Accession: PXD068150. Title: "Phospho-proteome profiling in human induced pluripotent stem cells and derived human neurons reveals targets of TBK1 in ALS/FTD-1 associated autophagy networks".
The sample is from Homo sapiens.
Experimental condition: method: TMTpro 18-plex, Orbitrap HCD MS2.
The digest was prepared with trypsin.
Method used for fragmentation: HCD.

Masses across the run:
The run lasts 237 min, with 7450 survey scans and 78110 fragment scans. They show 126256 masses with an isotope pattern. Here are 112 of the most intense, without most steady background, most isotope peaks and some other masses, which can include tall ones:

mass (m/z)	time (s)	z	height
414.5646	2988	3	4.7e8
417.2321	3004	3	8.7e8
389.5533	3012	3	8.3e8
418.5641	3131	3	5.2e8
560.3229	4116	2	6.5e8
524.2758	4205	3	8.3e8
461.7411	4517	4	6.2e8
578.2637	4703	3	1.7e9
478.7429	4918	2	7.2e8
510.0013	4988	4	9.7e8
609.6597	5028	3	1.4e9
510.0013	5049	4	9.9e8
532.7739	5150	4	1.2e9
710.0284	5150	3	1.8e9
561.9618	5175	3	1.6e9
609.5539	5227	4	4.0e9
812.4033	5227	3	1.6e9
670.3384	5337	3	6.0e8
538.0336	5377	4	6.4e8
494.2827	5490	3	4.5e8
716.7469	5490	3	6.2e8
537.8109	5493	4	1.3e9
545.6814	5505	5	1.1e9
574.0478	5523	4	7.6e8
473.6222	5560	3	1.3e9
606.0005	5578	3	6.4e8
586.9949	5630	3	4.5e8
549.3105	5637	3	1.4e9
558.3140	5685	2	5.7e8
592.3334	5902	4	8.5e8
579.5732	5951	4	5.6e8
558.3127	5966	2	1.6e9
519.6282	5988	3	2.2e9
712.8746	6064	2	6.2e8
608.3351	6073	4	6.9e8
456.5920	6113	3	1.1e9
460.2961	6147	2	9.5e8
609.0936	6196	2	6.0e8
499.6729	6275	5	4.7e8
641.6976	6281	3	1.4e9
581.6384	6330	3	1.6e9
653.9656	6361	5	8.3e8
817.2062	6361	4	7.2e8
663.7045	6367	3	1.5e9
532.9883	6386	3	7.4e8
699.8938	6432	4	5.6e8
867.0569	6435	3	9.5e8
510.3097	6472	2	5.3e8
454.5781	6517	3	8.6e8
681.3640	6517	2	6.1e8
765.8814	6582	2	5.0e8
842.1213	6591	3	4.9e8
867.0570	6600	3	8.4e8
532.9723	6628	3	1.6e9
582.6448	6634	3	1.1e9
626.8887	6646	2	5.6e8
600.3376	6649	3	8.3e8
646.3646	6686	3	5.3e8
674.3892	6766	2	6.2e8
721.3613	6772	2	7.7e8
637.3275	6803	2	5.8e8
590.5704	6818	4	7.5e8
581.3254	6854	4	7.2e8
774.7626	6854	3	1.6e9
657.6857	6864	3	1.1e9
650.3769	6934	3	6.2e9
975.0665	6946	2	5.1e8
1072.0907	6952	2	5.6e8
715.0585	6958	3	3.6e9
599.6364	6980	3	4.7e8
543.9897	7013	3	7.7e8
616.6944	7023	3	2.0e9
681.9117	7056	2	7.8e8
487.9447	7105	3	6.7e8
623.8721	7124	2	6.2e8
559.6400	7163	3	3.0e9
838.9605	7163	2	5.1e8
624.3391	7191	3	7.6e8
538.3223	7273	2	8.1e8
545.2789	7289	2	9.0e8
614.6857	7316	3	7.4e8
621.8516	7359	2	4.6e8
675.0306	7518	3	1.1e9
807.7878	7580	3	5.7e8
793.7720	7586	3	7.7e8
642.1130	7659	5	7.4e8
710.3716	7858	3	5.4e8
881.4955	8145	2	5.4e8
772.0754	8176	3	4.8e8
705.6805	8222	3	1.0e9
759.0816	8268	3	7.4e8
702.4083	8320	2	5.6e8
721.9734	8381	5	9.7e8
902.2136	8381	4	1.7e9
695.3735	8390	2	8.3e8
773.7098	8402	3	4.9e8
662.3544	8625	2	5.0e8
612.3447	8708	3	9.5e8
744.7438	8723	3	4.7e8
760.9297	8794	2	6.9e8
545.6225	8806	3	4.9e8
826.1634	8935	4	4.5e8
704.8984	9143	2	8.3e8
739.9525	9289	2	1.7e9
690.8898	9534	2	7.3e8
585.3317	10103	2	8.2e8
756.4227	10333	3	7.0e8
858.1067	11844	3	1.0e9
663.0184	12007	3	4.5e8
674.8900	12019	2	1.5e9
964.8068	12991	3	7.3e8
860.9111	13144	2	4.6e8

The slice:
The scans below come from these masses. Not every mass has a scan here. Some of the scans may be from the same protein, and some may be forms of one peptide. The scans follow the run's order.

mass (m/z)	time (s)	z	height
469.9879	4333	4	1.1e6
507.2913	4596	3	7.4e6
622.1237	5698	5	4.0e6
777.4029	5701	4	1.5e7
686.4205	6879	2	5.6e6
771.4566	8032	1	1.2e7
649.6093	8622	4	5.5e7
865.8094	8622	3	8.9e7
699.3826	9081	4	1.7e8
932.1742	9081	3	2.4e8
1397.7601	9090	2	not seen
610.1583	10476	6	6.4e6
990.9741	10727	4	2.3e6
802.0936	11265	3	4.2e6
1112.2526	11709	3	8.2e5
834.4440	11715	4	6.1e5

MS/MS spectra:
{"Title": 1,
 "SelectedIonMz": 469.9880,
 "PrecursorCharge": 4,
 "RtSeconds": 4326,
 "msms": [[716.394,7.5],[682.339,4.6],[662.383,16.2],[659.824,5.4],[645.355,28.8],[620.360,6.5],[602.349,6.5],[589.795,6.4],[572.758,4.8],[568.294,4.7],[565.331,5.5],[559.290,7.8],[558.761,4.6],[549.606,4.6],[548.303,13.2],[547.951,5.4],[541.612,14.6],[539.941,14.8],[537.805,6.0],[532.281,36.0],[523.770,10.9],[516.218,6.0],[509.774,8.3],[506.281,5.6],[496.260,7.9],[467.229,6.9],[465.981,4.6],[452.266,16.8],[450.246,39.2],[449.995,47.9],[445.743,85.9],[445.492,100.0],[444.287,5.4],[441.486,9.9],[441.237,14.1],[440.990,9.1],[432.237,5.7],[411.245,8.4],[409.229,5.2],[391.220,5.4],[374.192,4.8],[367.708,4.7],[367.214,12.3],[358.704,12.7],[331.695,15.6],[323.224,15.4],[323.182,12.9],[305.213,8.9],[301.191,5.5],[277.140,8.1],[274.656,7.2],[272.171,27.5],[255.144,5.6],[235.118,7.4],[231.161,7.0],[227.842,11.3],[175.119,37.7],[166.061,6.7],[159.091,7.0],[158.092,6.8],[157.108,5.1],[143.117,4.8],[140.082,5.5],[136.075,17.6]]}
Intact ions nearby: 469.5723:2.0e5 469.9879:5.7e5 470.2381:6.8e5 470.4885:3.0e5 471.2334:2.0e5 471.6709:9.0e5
Matched peaks: y(1) +R (175.119), y(2) +P (272.171), y(4) +HR (565.331), y(5) +P (662.383), y(5) 2+ (331.695), y(6) 2+ +A (367.214), y(8) 2+ +GL (452.266), y(9) 2+ +C(cam) (532.281), y(10) 2+ +D (589.795), b(1) 2+ +(tmtpro)-R (231.161), b(6) 2+ (516.218), b(7) 2+ +L (572.758), y(1)-H2O (157.108), y(1)-NH3 (158.092), y(2)-NH3 (255.144), y(3)-NH3 (411.245), y(4)-NH3 (548.303), y(4)-NH3 2+ (274.656), y(5)-NH3 (645.355), y(5)-NH3 2+ (323.182), y(12)-H3PO4 2+ (659.824), b(3)-H3PO4 2+ (301.191), b(4)-H3PO4 (716.394), b(4)-H3PO4 2+ (358.704), b(6)-H3PO4 2+ (467.229), b(7)-H3PO4 2+ (523.770), b(8)-H3PO4 2+ (559.290), parent-H3PO4 4+ (445.492), int(PH) (235.118), int(PHR) (391.220), intact tag (305.213), parent-H3PO4 4+ 13C (445.743)
Best hit: (tmtpro)-RAS(ph)DC(cam)GLAPHRPR
Estimated probability: 99%
Competing matches: none close
Protein: SH2 domain-containing protein 5 (SH2D5, Q6ZV89)

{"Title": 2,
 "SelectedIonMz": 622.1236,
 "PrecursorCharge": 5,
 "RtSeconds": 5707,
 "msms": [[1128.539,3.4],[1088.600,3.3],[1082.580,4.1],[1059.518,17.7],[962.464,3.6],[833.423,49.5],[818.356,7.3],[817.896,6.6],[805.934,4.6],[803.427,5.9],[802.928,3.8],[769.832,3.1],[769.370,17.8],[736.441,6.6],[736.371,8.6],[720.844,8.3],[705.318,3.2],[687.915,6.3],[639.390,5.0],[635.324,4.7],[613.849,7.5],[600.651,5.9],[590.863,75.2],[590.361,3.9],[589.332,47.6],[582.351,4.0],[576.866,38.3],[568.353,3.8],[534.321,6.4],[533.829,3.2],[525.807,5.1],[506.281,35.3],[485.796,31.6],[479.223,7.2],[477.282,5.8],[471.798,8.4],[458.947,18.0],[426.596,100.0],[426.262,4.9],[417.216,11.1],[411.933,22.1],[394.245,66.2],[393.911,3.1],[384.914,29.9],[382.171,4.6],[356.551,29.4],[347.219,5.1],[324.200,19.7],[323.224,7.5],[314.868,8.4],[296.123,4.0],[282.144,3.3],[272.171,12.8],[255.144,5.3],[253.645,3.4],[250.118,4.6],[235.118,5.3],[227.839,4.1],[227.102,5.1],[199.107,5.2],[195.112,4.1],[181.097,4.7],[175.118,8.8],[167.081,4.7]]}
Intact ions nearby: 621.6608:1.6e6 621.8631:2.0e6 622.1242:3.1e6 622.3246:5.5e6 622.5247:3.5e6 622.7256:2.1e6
Matched peaks: y(1) +R (175.118), y(2) +P (272.171), y(4) +PH (506.281), y(4) 2+ (253.645), y(5) +E (635.324), y(6) +T (736.371), y(7) +P (833.423), y(7) 2+ (417.216), y(8) +E (962.464), y(9) +P (1059.518), y(13) 2+ (769.832), y(14) 2+ +P (818.356), b(6) 2+ (485.796), b(6) 3+ (324.200), b(7) 2+ +P (534.321), b(7) 3+ (356.551), b(8) 2+ +L (590.863), b(8) 3+ (394.245), b(9) 2+ +P (639.390), b(9) 3+ (426.596), b(10) 2+ +P (687.915), b(10) 3+ (458.947), b(11) 2+ +P (736.441), y(2)-NH3 (255.144), y(10)-H3PO4 (1128.539), y(13)-H3PO4 2+ (720.844), y(14)-H3PO4 2+ (769.370), y(15)-H3PO4 2+ (817.896), b(6)-NH3 2+ (477.282), b(7)-NH3 2+ (525.807), b(8)-NH3 2+ (582.351), b(18)-H3PO4 2+ (1088.600), int(PT-H2O) (181.097), int(PP) (195.112), int(PT) (199.107), int(PE) (227.102), int(PH) (235.118), int(PPS) (282.144)
Best hit: (tmtpro)-RRPGAQPLPPPPPSQS(ph)PEPTEPHPR
Estimated probability: 85%
Competing matches: (tmtpro)-RRPGAQPLPPPPPS(ph)QSPEPTEPHPR - 10%
Protein: Methyl-CpG-binding domain protein 1 (MBD1, Q9UIS9)

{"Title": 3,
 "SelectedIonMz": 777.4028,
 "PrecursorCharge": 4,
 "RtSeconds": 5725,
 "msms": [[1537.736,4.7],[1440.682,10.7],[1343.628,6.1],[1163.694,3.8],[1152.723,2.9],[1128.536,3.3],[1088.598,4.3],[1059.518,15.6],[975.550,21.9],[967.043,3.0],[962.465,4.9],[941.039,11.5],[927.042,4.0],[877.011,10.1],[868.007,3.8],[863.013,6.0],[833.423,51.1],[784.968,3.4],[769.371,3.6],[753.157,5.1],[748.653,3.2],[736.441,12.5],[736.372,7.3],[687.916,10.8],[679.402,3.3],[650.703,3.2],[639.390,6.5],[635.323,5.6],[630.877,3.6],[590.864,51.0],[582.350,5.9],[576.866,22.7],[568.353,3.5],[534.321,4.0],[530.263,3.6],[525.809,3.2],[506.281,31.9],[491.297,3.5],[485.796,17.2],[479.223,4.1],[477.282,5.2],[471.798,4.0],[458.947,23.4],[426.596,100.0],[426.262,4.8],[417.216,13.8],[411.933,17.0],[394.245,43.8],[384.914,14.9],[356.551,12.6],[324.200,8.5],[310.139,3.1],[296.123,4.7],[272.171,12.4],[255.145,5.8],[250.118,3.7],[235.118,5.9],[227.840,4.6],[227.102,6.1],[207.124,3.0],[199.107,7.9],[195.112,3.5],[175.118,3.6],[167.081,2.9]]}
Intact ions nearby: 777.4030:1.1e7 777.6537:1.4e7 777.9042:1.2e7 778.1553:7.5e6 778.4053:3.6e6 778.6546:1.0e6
The same neutral mass as scan 2, in a different charge state and at about the same time. The peaks in common include that scan's y(2), y(4), y(5), y(6), y(7), y(7) 2+, y(8) and y(9).
Matched peaks: y(1) +R (175.118), y(2) +P (272.171), y(4) +PH (506.281), y(5) +E (635.323), y(6) +T (736.372), y(7) +P (833.423), y(7) 2+ (417.216), y(8) +E (962.465), y(9) +P (1059.518), y(9) 2+ (530.263), b(6) 2+ (485.796), b(6) 3+ (324.200), b(7) 2+ +P (534.321), b(7) 3+ (356.551), b(8) 2+ +L (590.864), b(8) 3+ (394.245), b(9) 2+ +P (639.390), b(9) 3+ (426.596), b(10) 2+ +P (687.916), b(10) 3+ (458.947), b(11) 2+ +P (736.441), b(11) 3+ (491.297), b(12) 2+ +P (784.968), b(14) 2+ +PS (877.011), b(15) 2+ +Q (941.039), y(2)-NH3 (255.145), y(10)-H3PO4 (1128.536), y(12)-H3PO4 (1343.628), y(13)-H3PO4 (1440.682), y(14)-H3PO4 (1537.736), y(14)-H3PO4 2+ (769.371), b(6)-NH3 2+ (477.282), b(7)-NH3 2+ (525.809), b(8)-NH3 (1163.694), b(8)-NH3 2+ (582.350), b(9)-NH3 2+ (630.877), b(10)-NH3 2+ (679.402), b(14)-H2O 2+ (868.007), b(16)-H3PO4 2+ (975.550), b(18)-H3PO4 2+ (1088.598), int(PP) (195.112), int(PT) (199.107), int(PH-CO) (207.124), int(PE) (227.102), int(PH) (235.118)
Best hit: (tmtpro)-RRPGAQPLPPPPPSQS(ph)PEPTEPHPR
Estimated probability: 99%
Competing matches: none close
Protein: Methyl-CpG-binding domain protein 1 (MBD1, Q9UIS9)

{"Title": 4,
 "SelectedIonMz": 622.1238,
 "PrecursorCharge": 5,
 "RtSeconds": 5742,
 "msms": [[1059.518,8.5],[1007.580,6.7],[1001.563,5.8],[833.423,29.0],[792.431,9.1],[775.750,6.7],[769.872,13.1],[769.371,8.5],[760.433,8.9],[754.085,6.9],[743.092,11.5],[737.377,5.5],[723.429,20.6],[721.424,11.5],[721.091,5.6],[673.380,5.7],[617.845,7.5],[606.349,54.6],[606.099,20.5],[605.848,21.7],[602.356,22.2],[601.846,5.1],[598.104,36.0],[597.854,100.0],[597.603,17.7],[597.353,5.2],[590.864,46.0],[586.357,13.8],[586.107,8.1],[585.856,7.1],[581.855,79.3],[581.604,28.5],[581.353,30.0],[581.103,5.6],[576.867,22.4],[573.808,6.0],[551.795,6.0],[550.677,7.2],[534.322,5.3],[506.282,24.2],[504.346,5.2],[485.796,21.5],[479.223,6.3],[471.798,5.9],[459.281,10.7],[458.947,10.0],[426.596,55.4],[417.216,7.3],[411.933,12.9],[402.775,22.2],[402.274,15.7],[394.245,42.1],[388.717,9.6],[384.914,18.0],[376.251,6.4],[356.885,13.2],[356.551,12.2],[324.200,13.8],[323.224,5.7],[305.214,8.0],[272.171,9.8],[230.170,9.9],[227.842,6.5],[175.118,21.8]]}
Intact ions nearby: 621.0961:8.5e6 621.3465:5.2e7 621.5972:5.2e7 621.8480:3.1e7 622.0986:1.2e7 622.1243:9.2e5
Same neutral mass as scan 3, in a different charge state and at about the same time. Shared peaks include that scan's b(9) 3+, b(10) 3+, y(1), y(2), y(4), y(7), y(7) 2+ and y(9).
Matched peaks: y(1) +R (175.118), y(2) +P (272.171), y(4) +PH (506.282), y(7) +PTE (833.423), y(7) 2+ (417.216), y(9) +PE (1059.518), b(6) 2+ (485.796), b(6) 3+ (324.200), b(7) 2+ +P (534.322), b(7) 3+ (356.551), b(8) 2+ +L (590.864), b(8) 3+ (394.245), b(9) 3+ +P (426.596), b(10) 3+ +P (458.947), y(14)-H3PO4 2+ (769.371), b(8)-H2O 2+ (581.855), intact tag (305.214), b(7) 3+ 13C (356.885), b(10) 3+ 13C (459.281), y(14)-H3PO4 2+ 13C (769.872)
Best hit: (tmtpro)-RRPGAQPLPPPPPSQS(ph)PEPTEPHPR
Estimated probability: 70%
Competing matches: (tmtpro)-RRPGAQPLPPPPPS(ph)QSPEPTEPHPR - 20%
Protein: Methyl-CpG-binding domain protein 1 (MBD1, Q9UIS9)

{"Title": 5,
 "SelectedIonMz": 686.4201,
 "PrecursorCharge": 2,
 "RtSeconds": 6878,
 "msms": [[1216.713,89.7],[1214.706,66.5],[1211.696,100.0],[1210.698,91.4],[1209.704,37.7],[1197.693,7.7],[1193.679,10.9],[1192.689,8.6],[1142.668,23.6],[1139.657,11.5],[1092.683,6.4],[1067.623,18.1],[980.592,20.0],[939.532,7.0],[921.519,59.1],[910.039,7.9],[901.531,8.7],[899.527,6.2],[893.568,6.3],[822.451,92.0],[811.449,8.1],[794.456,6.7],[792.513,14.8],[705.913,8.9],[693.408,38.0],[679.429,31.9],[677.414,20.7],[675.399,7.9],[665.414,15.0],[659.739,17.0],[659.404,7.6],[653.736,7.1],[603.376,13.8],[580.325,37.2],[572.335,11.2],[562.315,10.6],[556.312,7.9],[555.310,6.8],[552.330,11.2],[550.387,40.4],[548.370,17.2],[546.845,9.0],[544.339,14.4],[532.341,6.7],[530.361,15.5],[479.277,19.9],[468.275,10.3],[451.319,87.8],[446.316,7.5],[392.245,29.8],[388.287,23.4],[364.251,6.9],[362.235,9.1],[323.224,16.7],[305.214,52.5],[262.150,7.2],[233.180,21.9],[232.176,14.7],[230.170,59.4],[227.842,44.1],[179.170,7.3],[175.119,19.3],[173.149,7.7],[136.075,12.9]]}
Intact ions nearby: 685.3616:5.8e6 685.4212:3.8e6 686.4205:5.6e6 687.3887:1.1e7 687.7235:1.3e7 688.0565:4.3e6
Matched peaks: y(1) +K(tmtpro) (451.319), y(2) +V (550.387), y(3) +E (679.429), y(4) +L (792.513), y(5) +T (893.568), y(6) +S (980.592), b(1) +(tmtpro)-S (392.245), b(2) +S (479.277), b(3) +T (580.325), b(4) +L (693.408), b(5) +E (822.451), b(6) +V (921.519), b(3)-H2O (562.315), b(4)-H2O (675.399), a(1) (364.251), a(3) (552.330), a(4) (665.414), a(5) (794.456), parent-H2O 2+ (677.414), intact tag (305.214)
Best hit: (tmtpro)-SSTLEVK(tmtpro)
Estimated probability: 99%
Competing matches: none close
Protein: Transcription initiation factor TFIID subunit 12 (TAF12, Q16514)

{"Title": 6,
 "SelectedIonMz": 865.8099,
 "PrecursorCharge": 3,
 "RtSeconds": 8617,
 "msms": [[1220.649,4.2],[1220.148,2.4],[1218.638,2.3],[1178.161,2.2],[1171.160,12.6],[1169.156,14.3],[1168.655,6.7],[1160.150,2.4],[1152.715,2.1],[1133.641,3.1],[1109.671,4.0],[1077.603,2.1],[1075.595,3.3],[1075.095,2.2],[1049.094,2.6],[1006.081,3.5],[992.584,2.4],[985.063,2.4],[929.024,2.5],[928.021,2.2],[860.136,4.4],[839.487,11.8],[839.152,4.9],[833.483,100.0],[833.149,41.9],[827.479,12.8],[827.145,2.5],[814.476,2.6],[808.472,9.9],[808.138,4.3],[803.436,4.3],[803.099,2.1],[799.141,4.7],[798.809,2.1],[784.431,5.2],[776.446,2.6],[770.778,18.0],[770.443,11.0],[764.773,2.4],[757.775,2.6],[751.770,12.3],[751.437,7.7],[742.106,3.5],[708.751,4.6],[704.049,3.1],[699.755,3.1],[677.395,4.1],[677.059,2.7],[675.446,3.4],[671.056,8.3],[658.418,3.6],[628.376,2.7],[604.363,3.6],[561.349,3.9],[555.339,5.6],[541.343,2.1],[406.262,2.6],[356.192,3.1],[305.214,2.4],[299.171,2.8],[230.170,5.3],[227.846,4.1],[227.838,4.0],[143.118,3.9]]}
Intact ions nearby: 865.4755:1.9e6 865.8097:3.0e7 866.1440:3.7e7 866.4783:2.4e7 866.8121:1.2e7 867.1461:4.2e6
Matched peaks: b(1) +(tmtpro)-T (406.262), b(3) +LR (675.446), b(7) (1109.671), b(7) 2+ (555.339), y(4)-H2O (356.192), b(3)-NH3 (658.418), b(13)-H3PO4 2+ (1006.081), parent-H3PO4 3+ (833.149), parent-NH3 3+ (860.136), intact tag (305.214), parent-H3PO4 3+ 13C (833.483)
Best hit: (tmtpro)-TLRPLSHAK(tmtpro)S(ph)EAELQGLG
Estimated probability: 60%
Competing matches: none close
Protein: SH2 domain-containing protein 5 (SH2D5, Q6ZV89), if the peptide is right

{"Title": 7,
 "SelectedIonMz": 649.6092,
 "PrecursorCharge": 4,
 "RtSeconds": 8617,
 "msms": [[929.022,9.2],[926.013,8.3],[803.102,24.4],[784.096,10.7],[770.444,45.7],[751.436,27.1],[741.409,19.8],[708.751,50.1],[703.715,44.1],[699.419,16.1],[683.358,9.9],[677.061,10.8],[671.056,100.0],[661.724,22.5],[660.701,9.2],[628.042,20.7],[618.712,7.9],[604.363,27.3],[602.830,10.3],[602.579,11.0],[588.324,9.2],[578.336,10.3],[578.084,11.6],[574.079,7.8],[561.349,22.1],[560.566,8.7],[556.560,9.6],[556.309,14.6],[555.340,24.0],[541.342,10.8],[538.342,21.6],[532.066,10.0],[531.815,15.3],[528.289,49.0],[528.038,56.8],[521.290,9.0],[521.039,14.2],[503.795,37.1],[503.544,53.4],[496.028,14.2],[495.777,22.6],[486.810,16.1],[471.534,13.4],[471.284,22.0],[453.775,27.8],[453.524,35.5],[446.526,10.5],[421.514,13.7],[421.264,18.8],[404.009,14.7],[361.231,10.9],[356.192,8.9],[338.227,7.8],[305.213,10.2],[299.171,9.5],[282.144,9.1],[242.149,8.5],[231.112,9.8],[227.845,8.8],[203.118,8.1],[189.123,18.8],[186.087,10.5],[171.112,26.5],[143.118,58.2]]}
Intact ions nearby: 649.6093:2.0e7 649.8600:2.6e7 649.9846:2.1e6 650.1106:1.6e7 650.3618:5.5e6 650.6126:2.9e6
Matched peaks: y(2) +LG (189.123), b(3) 2+ +(tmtpro)-TLR (338.227), b(6) 2+ +PLS (486.810), b(7) 2+ +H (555.340), b(9) 3+ +AK(tmtpro) (538.342), b(12) 3+ +S(ph)EA (660.701), b(13) 3+ +E (703.715), b(14) 3+ +L (741.409), b(15) 3+ +Q (784.096), b(16) 3+ +G (803.102), y(2)-H2O (171.112), y(4)-H2O (356.192), intact tag (305.213)
Best hit: (tmtpro)-TLRPLSHAK(tmtpro)S(ph)EAELQGLG
Estimated probability: 95%
Competing matches: none close
Protein: SH2 domain-containing protein 5 (SH2D5, Q6ZV89)

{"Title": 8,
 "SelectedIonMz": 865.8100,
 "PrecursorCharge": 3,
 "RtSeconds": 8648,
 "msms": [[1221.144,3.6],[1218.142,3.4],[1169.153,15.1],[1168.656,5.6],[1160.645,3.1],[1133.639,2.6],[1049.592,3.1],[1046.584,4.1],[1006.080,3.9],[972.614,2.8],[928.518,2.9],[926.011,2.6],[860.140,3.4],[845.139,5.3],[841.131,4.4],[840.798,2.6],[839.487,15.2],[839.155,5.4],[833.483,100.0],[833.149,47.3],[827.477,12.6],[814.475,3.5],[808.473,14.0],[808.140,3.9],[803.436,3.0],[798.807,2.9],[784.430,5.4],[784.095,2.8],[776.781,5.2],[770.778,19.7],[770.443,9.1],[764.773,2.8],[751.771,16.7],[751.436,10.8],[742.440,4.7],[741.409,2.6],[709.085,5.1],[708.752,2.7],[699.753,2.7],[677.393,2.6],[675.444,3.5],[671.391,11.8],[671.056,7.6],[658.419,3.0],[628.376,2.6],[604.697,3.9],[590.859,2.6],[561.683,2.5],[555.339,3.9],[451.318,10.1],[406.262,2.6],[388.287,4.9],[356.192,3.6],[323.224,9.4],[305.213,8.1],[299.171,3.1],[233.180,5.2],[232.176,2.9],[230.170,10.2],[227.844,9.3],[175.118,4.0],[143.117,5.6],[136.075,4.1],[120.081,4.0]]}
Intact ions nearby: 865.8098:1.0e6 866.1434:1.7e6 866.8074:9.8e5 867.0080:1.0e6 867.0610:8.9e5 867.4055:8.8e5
Matched peaks: b(1) +(tmtpro)-T (406.262), b(3) +LR (675.444), b(6) +PLS (972.614), b(7) 2+ +H (555.339), b(8) 2+ +A (590.859), y(4)-H2O (356.192), y(17)-H3PO4 2+ (1046.584), b(3)-NH3 (658.419), b(13)-H3PO4 2+ (1006.080), parent-H3PO4 3+ (833.149), parent-NH3 3+ (860.140), intact tag (305.213), parent-H3PO4 3+ 13C (833.483)
Best hit: (tmtpro)-TLRPLSHAK(tmtpro)S(ph)EAELQGLG
Estimated probability: 90%
Competing matches: none close
Protein: SH2 domain-containing protein 5 (SH2D5, Q6ZV89)

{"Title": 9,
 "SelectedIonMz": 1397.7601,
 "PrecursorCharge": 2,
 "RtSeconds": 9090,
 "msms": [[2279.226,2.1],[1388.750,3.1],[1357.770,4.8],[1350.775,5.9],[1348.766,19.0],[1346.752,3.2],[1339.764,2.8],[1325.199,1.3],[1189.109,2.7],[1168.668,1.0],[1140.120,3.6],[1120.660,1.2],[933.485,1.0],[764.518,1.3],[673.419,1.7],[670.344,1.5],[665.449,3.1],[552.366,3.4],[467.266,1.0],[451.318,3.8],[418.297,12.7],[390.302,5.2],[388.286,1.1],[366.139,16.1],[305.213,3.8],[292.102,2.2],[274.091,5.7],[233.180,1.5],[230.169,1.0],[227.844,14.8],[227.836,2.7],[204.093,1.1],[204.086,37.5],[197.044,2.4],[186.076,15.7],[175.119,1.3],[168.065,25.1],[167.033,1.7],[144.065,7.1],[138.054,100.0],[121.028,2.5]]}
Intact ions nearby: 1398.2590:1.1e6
Matched peaks: y(1) +K(tmtpro) (451.318), y(2) +T (552.366), y(3) +L (665.449), y(4) +V (764.518), y(7) +NNQ (1120.660), y(9) +PE (1346.752), y(20) 2+ (1189.109), b(1) +(tmtpro)-I (418.297), b(4) +PGT (673.419), b(10) (1168.668), y(20)-H3PO4 (2279.226), y(20)-H3PO4 2+ (1140.120), b(12)-H3PO4 (1350.775), a(1) (390.302), parent-H3PO4 2+ (1348.766), parent-H2O 2+ (1388.750), intact tag (305.213)
Best hit: (tmtpro)-IPGTPGAGGRLS(ph)PENNQVLTK(tmtpro)
Estimated probability: 90%
Competing matches: none close
Protein: Transcription initiation factor TFIID subunit 12 (TAF12, Q16514)

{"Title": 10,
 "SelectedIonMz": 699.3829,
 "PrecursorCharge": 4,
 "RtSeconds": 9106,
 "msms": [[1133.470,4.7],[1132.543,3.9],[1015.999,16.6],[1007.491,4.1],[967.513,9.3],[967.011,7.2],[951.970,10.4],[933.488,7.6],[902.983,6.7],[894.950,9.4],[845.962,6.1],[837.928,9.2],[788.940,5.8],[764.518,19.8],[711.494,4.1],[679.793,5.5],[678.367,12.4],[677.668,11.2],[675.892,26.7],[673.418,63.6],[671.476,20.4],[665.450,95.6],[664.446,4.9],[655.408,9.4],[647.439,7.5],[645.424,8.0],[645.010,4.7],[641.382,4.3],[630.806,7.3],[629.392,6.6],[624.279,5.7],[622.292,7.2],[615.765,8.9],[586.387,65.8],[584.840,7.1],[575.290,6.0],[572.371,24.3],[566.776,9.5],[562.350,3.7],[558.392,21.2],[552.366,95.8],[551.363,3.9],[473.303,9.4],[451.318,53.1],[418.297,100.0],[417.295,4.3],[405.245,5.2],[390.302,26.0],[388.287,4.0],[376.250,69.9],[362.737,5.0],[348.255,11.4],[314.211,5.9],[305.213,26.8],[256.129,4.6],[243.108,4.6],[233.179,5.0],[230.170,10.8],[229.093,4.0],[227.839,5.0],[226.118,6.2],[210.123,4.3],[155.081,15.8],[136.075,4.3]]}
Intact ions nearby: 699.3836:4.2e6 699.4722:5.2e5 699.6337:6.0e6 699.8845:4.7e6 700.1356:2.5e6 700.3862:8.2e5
Same neutral mass as scan 9, in a different charge state and at about the same time. Recurring here: scan 9's b(1), b(4), y(1), y(2), y(3) and y(4).
Matched peaks: y(1) +K(tmtpro) (451.318), y(2) +T (552.366), y(3) +L (665.450), y(4) +V (764.518), b(1) +(tmtpro)-I (418.297), b(3) +PG (572.371), b(4) +T (673.418), b(10) 2+ (584.840), b(11) 2+ +L (641.382), b(14) 2+ +S(ph)PE (837.928), b(15) 2+ +N (894.950), b(16) 2+ +N (951.970), b(17) 2+ +Q (1015.999), y(3)-H2O (647.439), b(4)-H2O (655.408), b(12)-H3PO4 2+ (675.892), b(14)-H3PO4 2+ (788.940), b(15)-H3PO4 2+ (845.962), b(16)-H3PO4 2+ (902.983), b(17)-H3PO4 2+ (967.011), b(17)-NH3 2+ (1007.491), a(1) (390.302), a(4) (645.424), int(PG) (155.081), int(PGA) (226.118), int(NN) (229.093), int(NQ) (243.108), int(PGT) (256.129), intact tag (305.213), b(17)-H3PO4 2+ 13C (967.513)
Best hit: (tmtpro)-IPGTPGAGGRLS(ph)PENNQVLTK(tmtpro)
Estimated probability: 99%
Competing matches: none close
Protein: Transcription initiation factor TFIID subunit 12 (TAF12, Q16514)

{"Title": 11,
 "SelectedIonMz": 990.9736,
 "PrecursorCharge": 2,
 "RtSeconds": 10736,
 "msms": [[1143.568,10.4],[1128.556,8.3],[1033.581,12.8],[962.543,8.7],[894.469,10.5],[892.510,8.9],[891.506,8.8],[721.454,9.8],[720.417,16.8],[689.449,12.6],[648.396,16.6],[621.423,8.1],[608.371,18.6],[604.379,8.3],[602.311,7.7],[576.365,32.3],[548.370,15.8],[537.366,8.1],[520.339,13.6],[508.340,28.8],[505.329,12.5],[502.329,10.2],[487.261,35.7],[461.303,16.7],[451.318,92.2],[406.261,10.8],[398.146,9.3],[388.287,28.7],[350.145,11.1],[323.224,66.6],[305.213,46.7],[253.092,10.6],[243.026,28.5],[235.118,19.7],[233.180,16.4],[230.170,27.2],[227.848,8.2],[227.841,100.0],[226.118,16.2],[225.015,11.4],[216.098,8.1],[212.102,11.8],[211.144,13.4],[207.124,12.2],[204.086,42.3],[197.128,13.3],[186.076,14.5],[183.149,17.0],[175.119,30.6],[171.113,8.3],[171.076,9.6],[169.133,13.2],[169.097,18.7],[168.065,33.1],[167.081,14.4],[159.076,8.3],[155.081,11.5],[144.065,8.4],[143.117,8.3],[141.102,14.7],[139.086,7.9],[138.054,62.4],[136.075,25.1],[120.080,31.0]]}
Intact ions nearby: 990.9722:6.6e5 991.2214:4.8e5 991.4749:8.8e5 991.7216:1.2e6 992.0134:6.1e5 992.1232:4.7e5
Matched peaks: nothing assigned
Best hit: unidentified

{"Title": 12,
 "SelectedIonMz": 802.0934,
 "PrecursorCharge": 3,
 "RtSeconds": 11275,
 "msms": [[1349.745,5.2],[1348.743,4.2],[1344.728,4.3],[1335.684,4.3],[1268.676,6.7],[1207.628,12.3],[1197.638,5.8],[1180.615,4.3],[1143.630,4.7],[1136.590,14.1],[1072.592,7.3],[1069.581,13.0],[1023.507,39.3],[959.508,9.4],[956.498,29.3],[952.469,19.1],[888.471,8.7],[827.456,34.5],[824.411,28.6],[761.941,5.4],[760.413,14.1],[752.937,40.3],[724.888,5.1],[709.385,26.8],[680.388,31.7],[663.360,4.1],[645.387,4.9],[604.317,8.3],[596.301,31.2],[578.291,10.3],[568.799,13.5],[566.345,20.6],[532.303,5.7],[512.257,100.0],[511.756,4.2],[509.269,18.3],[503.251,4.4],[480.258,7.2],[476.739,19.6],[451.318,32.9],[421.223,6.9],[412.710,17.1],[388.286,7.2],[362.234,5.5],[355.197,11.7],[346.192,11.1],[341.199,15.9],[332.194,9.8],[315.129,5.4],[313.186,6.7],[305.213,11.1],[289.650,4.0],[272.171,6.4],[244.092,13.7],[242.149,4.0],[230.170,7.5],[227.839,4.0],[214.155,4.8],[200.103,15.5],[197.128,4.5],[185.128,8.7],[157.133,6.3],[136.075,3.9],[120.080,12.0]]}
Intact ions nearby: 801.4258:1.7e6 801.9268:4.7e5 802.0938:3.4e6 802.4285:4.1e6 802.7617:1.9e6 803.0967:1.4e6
Matched peaks: y(1) +K(tmtpro) (451.318), y(2) +D (566.345), y(3) +N (680.388), y(4) +F (827.456), y(5) +E (956.498), y(6) +L (1069.581), y(7) +Q (1197.638), y(8) +A (1268.676), b(1) +(tmtpro)-G (362.234), b(2) +M(ox) (509.269), b(3) +S (596.301), b(4) +I (709.385), b(5) +D (824.411), b(6) +Q (952.469), b(7) +A (1023.507), b(8) +L (1136.590), b(9) +A (1207.628), b(10) +Q (1335.684), y(3)-NH3 (663.360), y(7)-NH3 (1180.615), b(3)-CH4SO (532.303), b(3)-H2O (578.291), b(4)-CH4SO (645.387), b(5)-CH4SO (760.413), b(6)-CH4SO (888.471), b(7)-CH4SO (959.508), b(8)-CH4SO (1072.592), b(9)-CH4SO (1143.630), int(AL-CO) (157.133), int(AL) (185.128), int(QA) (200.103), int(QL-CO) (214.155), int(QL) (242.149), int(DQ) (244.092), int(QAL) (313.186), int(DQA) (315.129), F immonium (120.080), intact tag (305.213)
Best hit: (tmtpro)-GM(ox)SIDQALAQLEFNDK(tmtpro)
Estimated probability: 99%
Competing matches: none close
Protein: Large ribosomal subunit protein uL22m (MRPL22, Q9NWU5)

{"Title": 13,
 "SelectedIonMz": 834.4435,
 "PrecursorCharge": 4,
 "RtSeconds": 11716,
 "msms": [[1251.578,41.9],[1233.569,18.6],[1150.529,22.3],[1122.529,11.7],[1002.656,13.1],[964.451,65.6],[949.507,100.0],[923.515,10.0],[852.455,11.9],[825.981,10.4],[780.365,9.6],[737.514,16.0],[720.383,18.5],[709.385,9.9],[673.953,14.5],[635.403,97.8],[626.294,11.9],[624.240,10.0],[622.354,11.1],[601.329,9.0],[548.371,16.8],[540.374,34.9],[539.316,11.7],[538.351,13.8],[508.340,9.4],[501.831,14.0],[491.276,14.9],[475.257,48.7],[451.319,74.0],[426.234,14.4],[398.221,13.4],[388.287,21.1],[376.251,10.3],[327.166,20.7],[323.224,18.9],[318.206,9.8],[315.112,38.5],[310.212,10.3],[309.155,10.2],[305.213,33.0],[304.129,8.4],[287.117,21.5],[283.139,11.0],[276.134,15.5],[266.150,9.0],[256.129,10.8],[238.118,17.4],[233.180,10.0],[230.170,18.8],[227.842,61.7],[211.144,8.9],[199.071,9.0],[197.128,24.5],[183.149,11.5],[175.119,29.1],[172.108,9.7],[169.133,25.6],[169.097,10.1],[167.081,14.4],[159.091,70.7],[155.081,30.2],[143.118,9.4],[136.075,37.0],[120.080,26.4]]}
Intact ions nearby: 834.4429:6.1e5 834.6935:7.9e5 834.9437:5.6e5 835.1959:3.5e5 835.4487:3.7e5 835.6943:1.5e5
Matched peaks: y(1) +K(tmtpro) (451.319), y(2) +S (538.351), y(3) +P (635.403), y(3) 2+ (318.206), y(4) 2+ +C(cam) (398.221), y(5) +G (852.455), y(6) +P (949.507), y(6) 2+ (475.257), b(1) +(tmtpro)-A (376.251), b(2) +D (491.276), b(4) +TQ (720.383), b(6) +DE (964.451), b(7) +W (1150.529), b(8) +T (1251.578), y(9)-NH3 2+ (622.354), b(8)-H2O (1233.569), a(7) (1122.529), int(PG) (155.081), int(PV-CO) (169.133), int(PV) (197.128), int(TPG-H2O) (238.118), int(TPG) (256.129), int(PVL) (310.212), int(PGC(cam)) (315.112), int(PGTA) (327.166), int(PGTAV) (426.234), int(PGTAVL) (539.316), W immonium (159.091), intact tag (305.213)
Best hit: (tmtpro)-ADTQDEWTPGTAVLTSPVLVPGC(cam)PSK(tmtpro)
Estimated probability: 90%
Competing matches: none close
Protein: Methyl-CpG-binding domain protein 1 (MBD1, Q9UIS9)

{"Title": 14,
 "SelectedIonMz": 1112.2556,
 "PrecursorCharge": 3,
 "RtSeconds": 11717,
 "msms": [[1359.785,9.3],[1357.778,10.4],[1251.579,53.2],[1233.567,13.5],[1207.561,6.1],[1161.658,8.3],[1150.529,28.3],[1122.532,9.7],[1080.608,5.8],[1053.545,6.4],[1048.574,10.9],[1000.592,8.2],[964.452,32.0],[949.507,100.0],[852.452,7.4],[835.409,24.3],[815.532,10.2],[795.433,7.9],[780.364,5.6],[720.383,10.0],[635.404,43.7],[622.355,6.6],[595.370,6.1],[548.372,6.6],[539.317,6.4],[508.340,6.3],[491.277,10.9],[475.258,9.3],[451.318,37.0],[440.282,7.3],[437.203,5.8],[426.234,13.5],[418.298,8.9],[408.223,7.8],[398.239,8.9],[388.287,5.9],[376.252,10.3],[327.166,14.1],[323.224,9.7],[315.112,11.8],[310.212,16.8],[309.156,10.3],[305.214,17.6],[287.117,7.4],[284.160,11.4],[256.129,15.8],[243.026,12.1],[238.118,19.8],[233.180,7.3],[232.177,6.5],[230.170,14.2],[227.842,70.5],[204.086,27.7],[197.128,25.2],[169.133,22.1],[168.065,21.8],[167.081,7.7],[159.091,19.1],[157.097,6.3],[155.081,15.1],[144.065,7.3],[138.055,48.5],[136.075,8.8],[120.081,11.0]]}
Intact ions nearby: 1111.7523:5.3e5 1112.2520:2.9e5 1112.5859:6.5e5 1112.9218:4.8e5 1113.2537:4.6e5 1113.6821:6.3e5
The same neutral mass as scan 13, in a different charge state and at about the same time. The peaks in common include that scan's b(6), b(7), b(8), y(1), y(3), y(5), y(6) and y(6) 2+.
Matched peaks: y(1) +K(tmtpro) (451.318), y(3) +PS (635.404), y(4) +C(cam) (795.433), y(5) +G (852.452), y(6) +P (949.507), y(6) 2+ (475.258), y(7) +V (1048.574), y(8) +L (1161.658), y(10) +PV (1357.778), b(1) +(tmtpro)-A (376.252), b(2) +D (491.277), b(4) +TQ (720.383), b(5) +D (835.409), b(6) +E (964.452), b(7) +W (1150.529), b(8) +T (1251.579), y(9)-NH3 2+ (622.355), b(8)-H2O (1233.567), a(7) (1122.532), int(PG) (155.081), int(PV-CO) (169.133), int(PV) (197.128), int(TPG-H2O) (238.118), int(TPG) (256.129), int(SPV) (284.160), int(PVL) (310.212), int(PGC(cam)) (315.112), int(PGTA) (327.166), int(PGTAV) (426.234), int(PGTAVL) (539.317), W immonium (159.091), intact tag (305.214)
Best hit: (tmtpro)-ADTQDEWTPGTAVLTSPVLVPGC(cam)PSK(tmtpro)
Estimated probability: 99%
Competing matches: none close
Protein: Methyl-CpG-binding domain protein 1 (MBD1, Q9UIS9)

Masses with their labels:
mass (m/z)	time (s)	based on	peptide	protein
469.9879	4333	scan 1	(tmtpro)-RAS(ph)DC(cam)GLAPHRPR	SH2D5
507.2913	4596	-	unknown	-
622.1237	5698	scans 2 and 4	(tmtpro)-RRPGAQPLPPPPPSQS(ph)PEPTEPHPR (site uncertain)	MBD1
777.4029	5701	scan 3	(tmtpro)-RRPGAQPLPPPPPSQS(ph)PEPTEPHPR	MBD1
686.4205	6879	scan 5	(tmtpro)-SSTLEVK(tmtpro)	TAF12
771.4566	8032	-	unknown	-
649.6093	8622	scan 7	(tmtpro)-TLRPLSHAK(tmtpro)S(ph)EAELQGLG	SH2D5
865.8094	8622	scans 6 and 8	(tmtpro)-TLRPLSHAK(tmtpro)S(ph)EAELQGLG	SH2D5
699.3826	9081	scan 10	(tmtpro)-IPGTPGAGGRLS(ph)PENNQVLTK(tmtpro)	TAF12
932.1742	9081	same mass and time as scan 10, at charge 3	(tmtpro)-IPGTPGAGGRLS(ph)PENNQVLTK(tmtpro)	TAF12
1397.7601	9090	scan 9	(tmtpro)-IPGTPGAGGRLS(ph)PENNQVLTK(tmtpro)	TAF12
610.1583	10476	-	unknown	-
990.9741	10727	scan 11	unknown	-
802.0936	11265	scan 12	(tmtpro)-GM(ox)SIDQALAQLEFNDK(tmtpro)	MRPL22
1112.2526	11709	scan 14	(tmtpro)-ADTQDEWTPGTAVLTSPVLVPGC(cam)PSK(tmtpro)	MBD1
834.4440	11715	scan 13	(tmtpro)-ADTQDEWTPGTAVLTSPVLVPGC(cam)PSK(tmtpro)	MBD1

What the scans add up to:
- Scans 1, 7 and 8: 2 peptides of SH2 domain-containing protein 5 (SH2D5, Q6ZV89). These scans cover residues 10-22 and 406-423 of its 423 residues. Scan 6 may belong here too.
- Scans 2, 3, 4, 13 and 14: 2 peptides of Methyl-CpG-binding domain protein 1 (MBD1, Q9UIS9). These scans cover residues 282-306 and 503-528 of its 605 residues.
- Scans 5, 9 and 10: 2 peptides of Transcription initiation factor TFIID subunit 12 (TAF12, Q16514). These scans cover residues 40-60 and 108-114 of its 161 residues.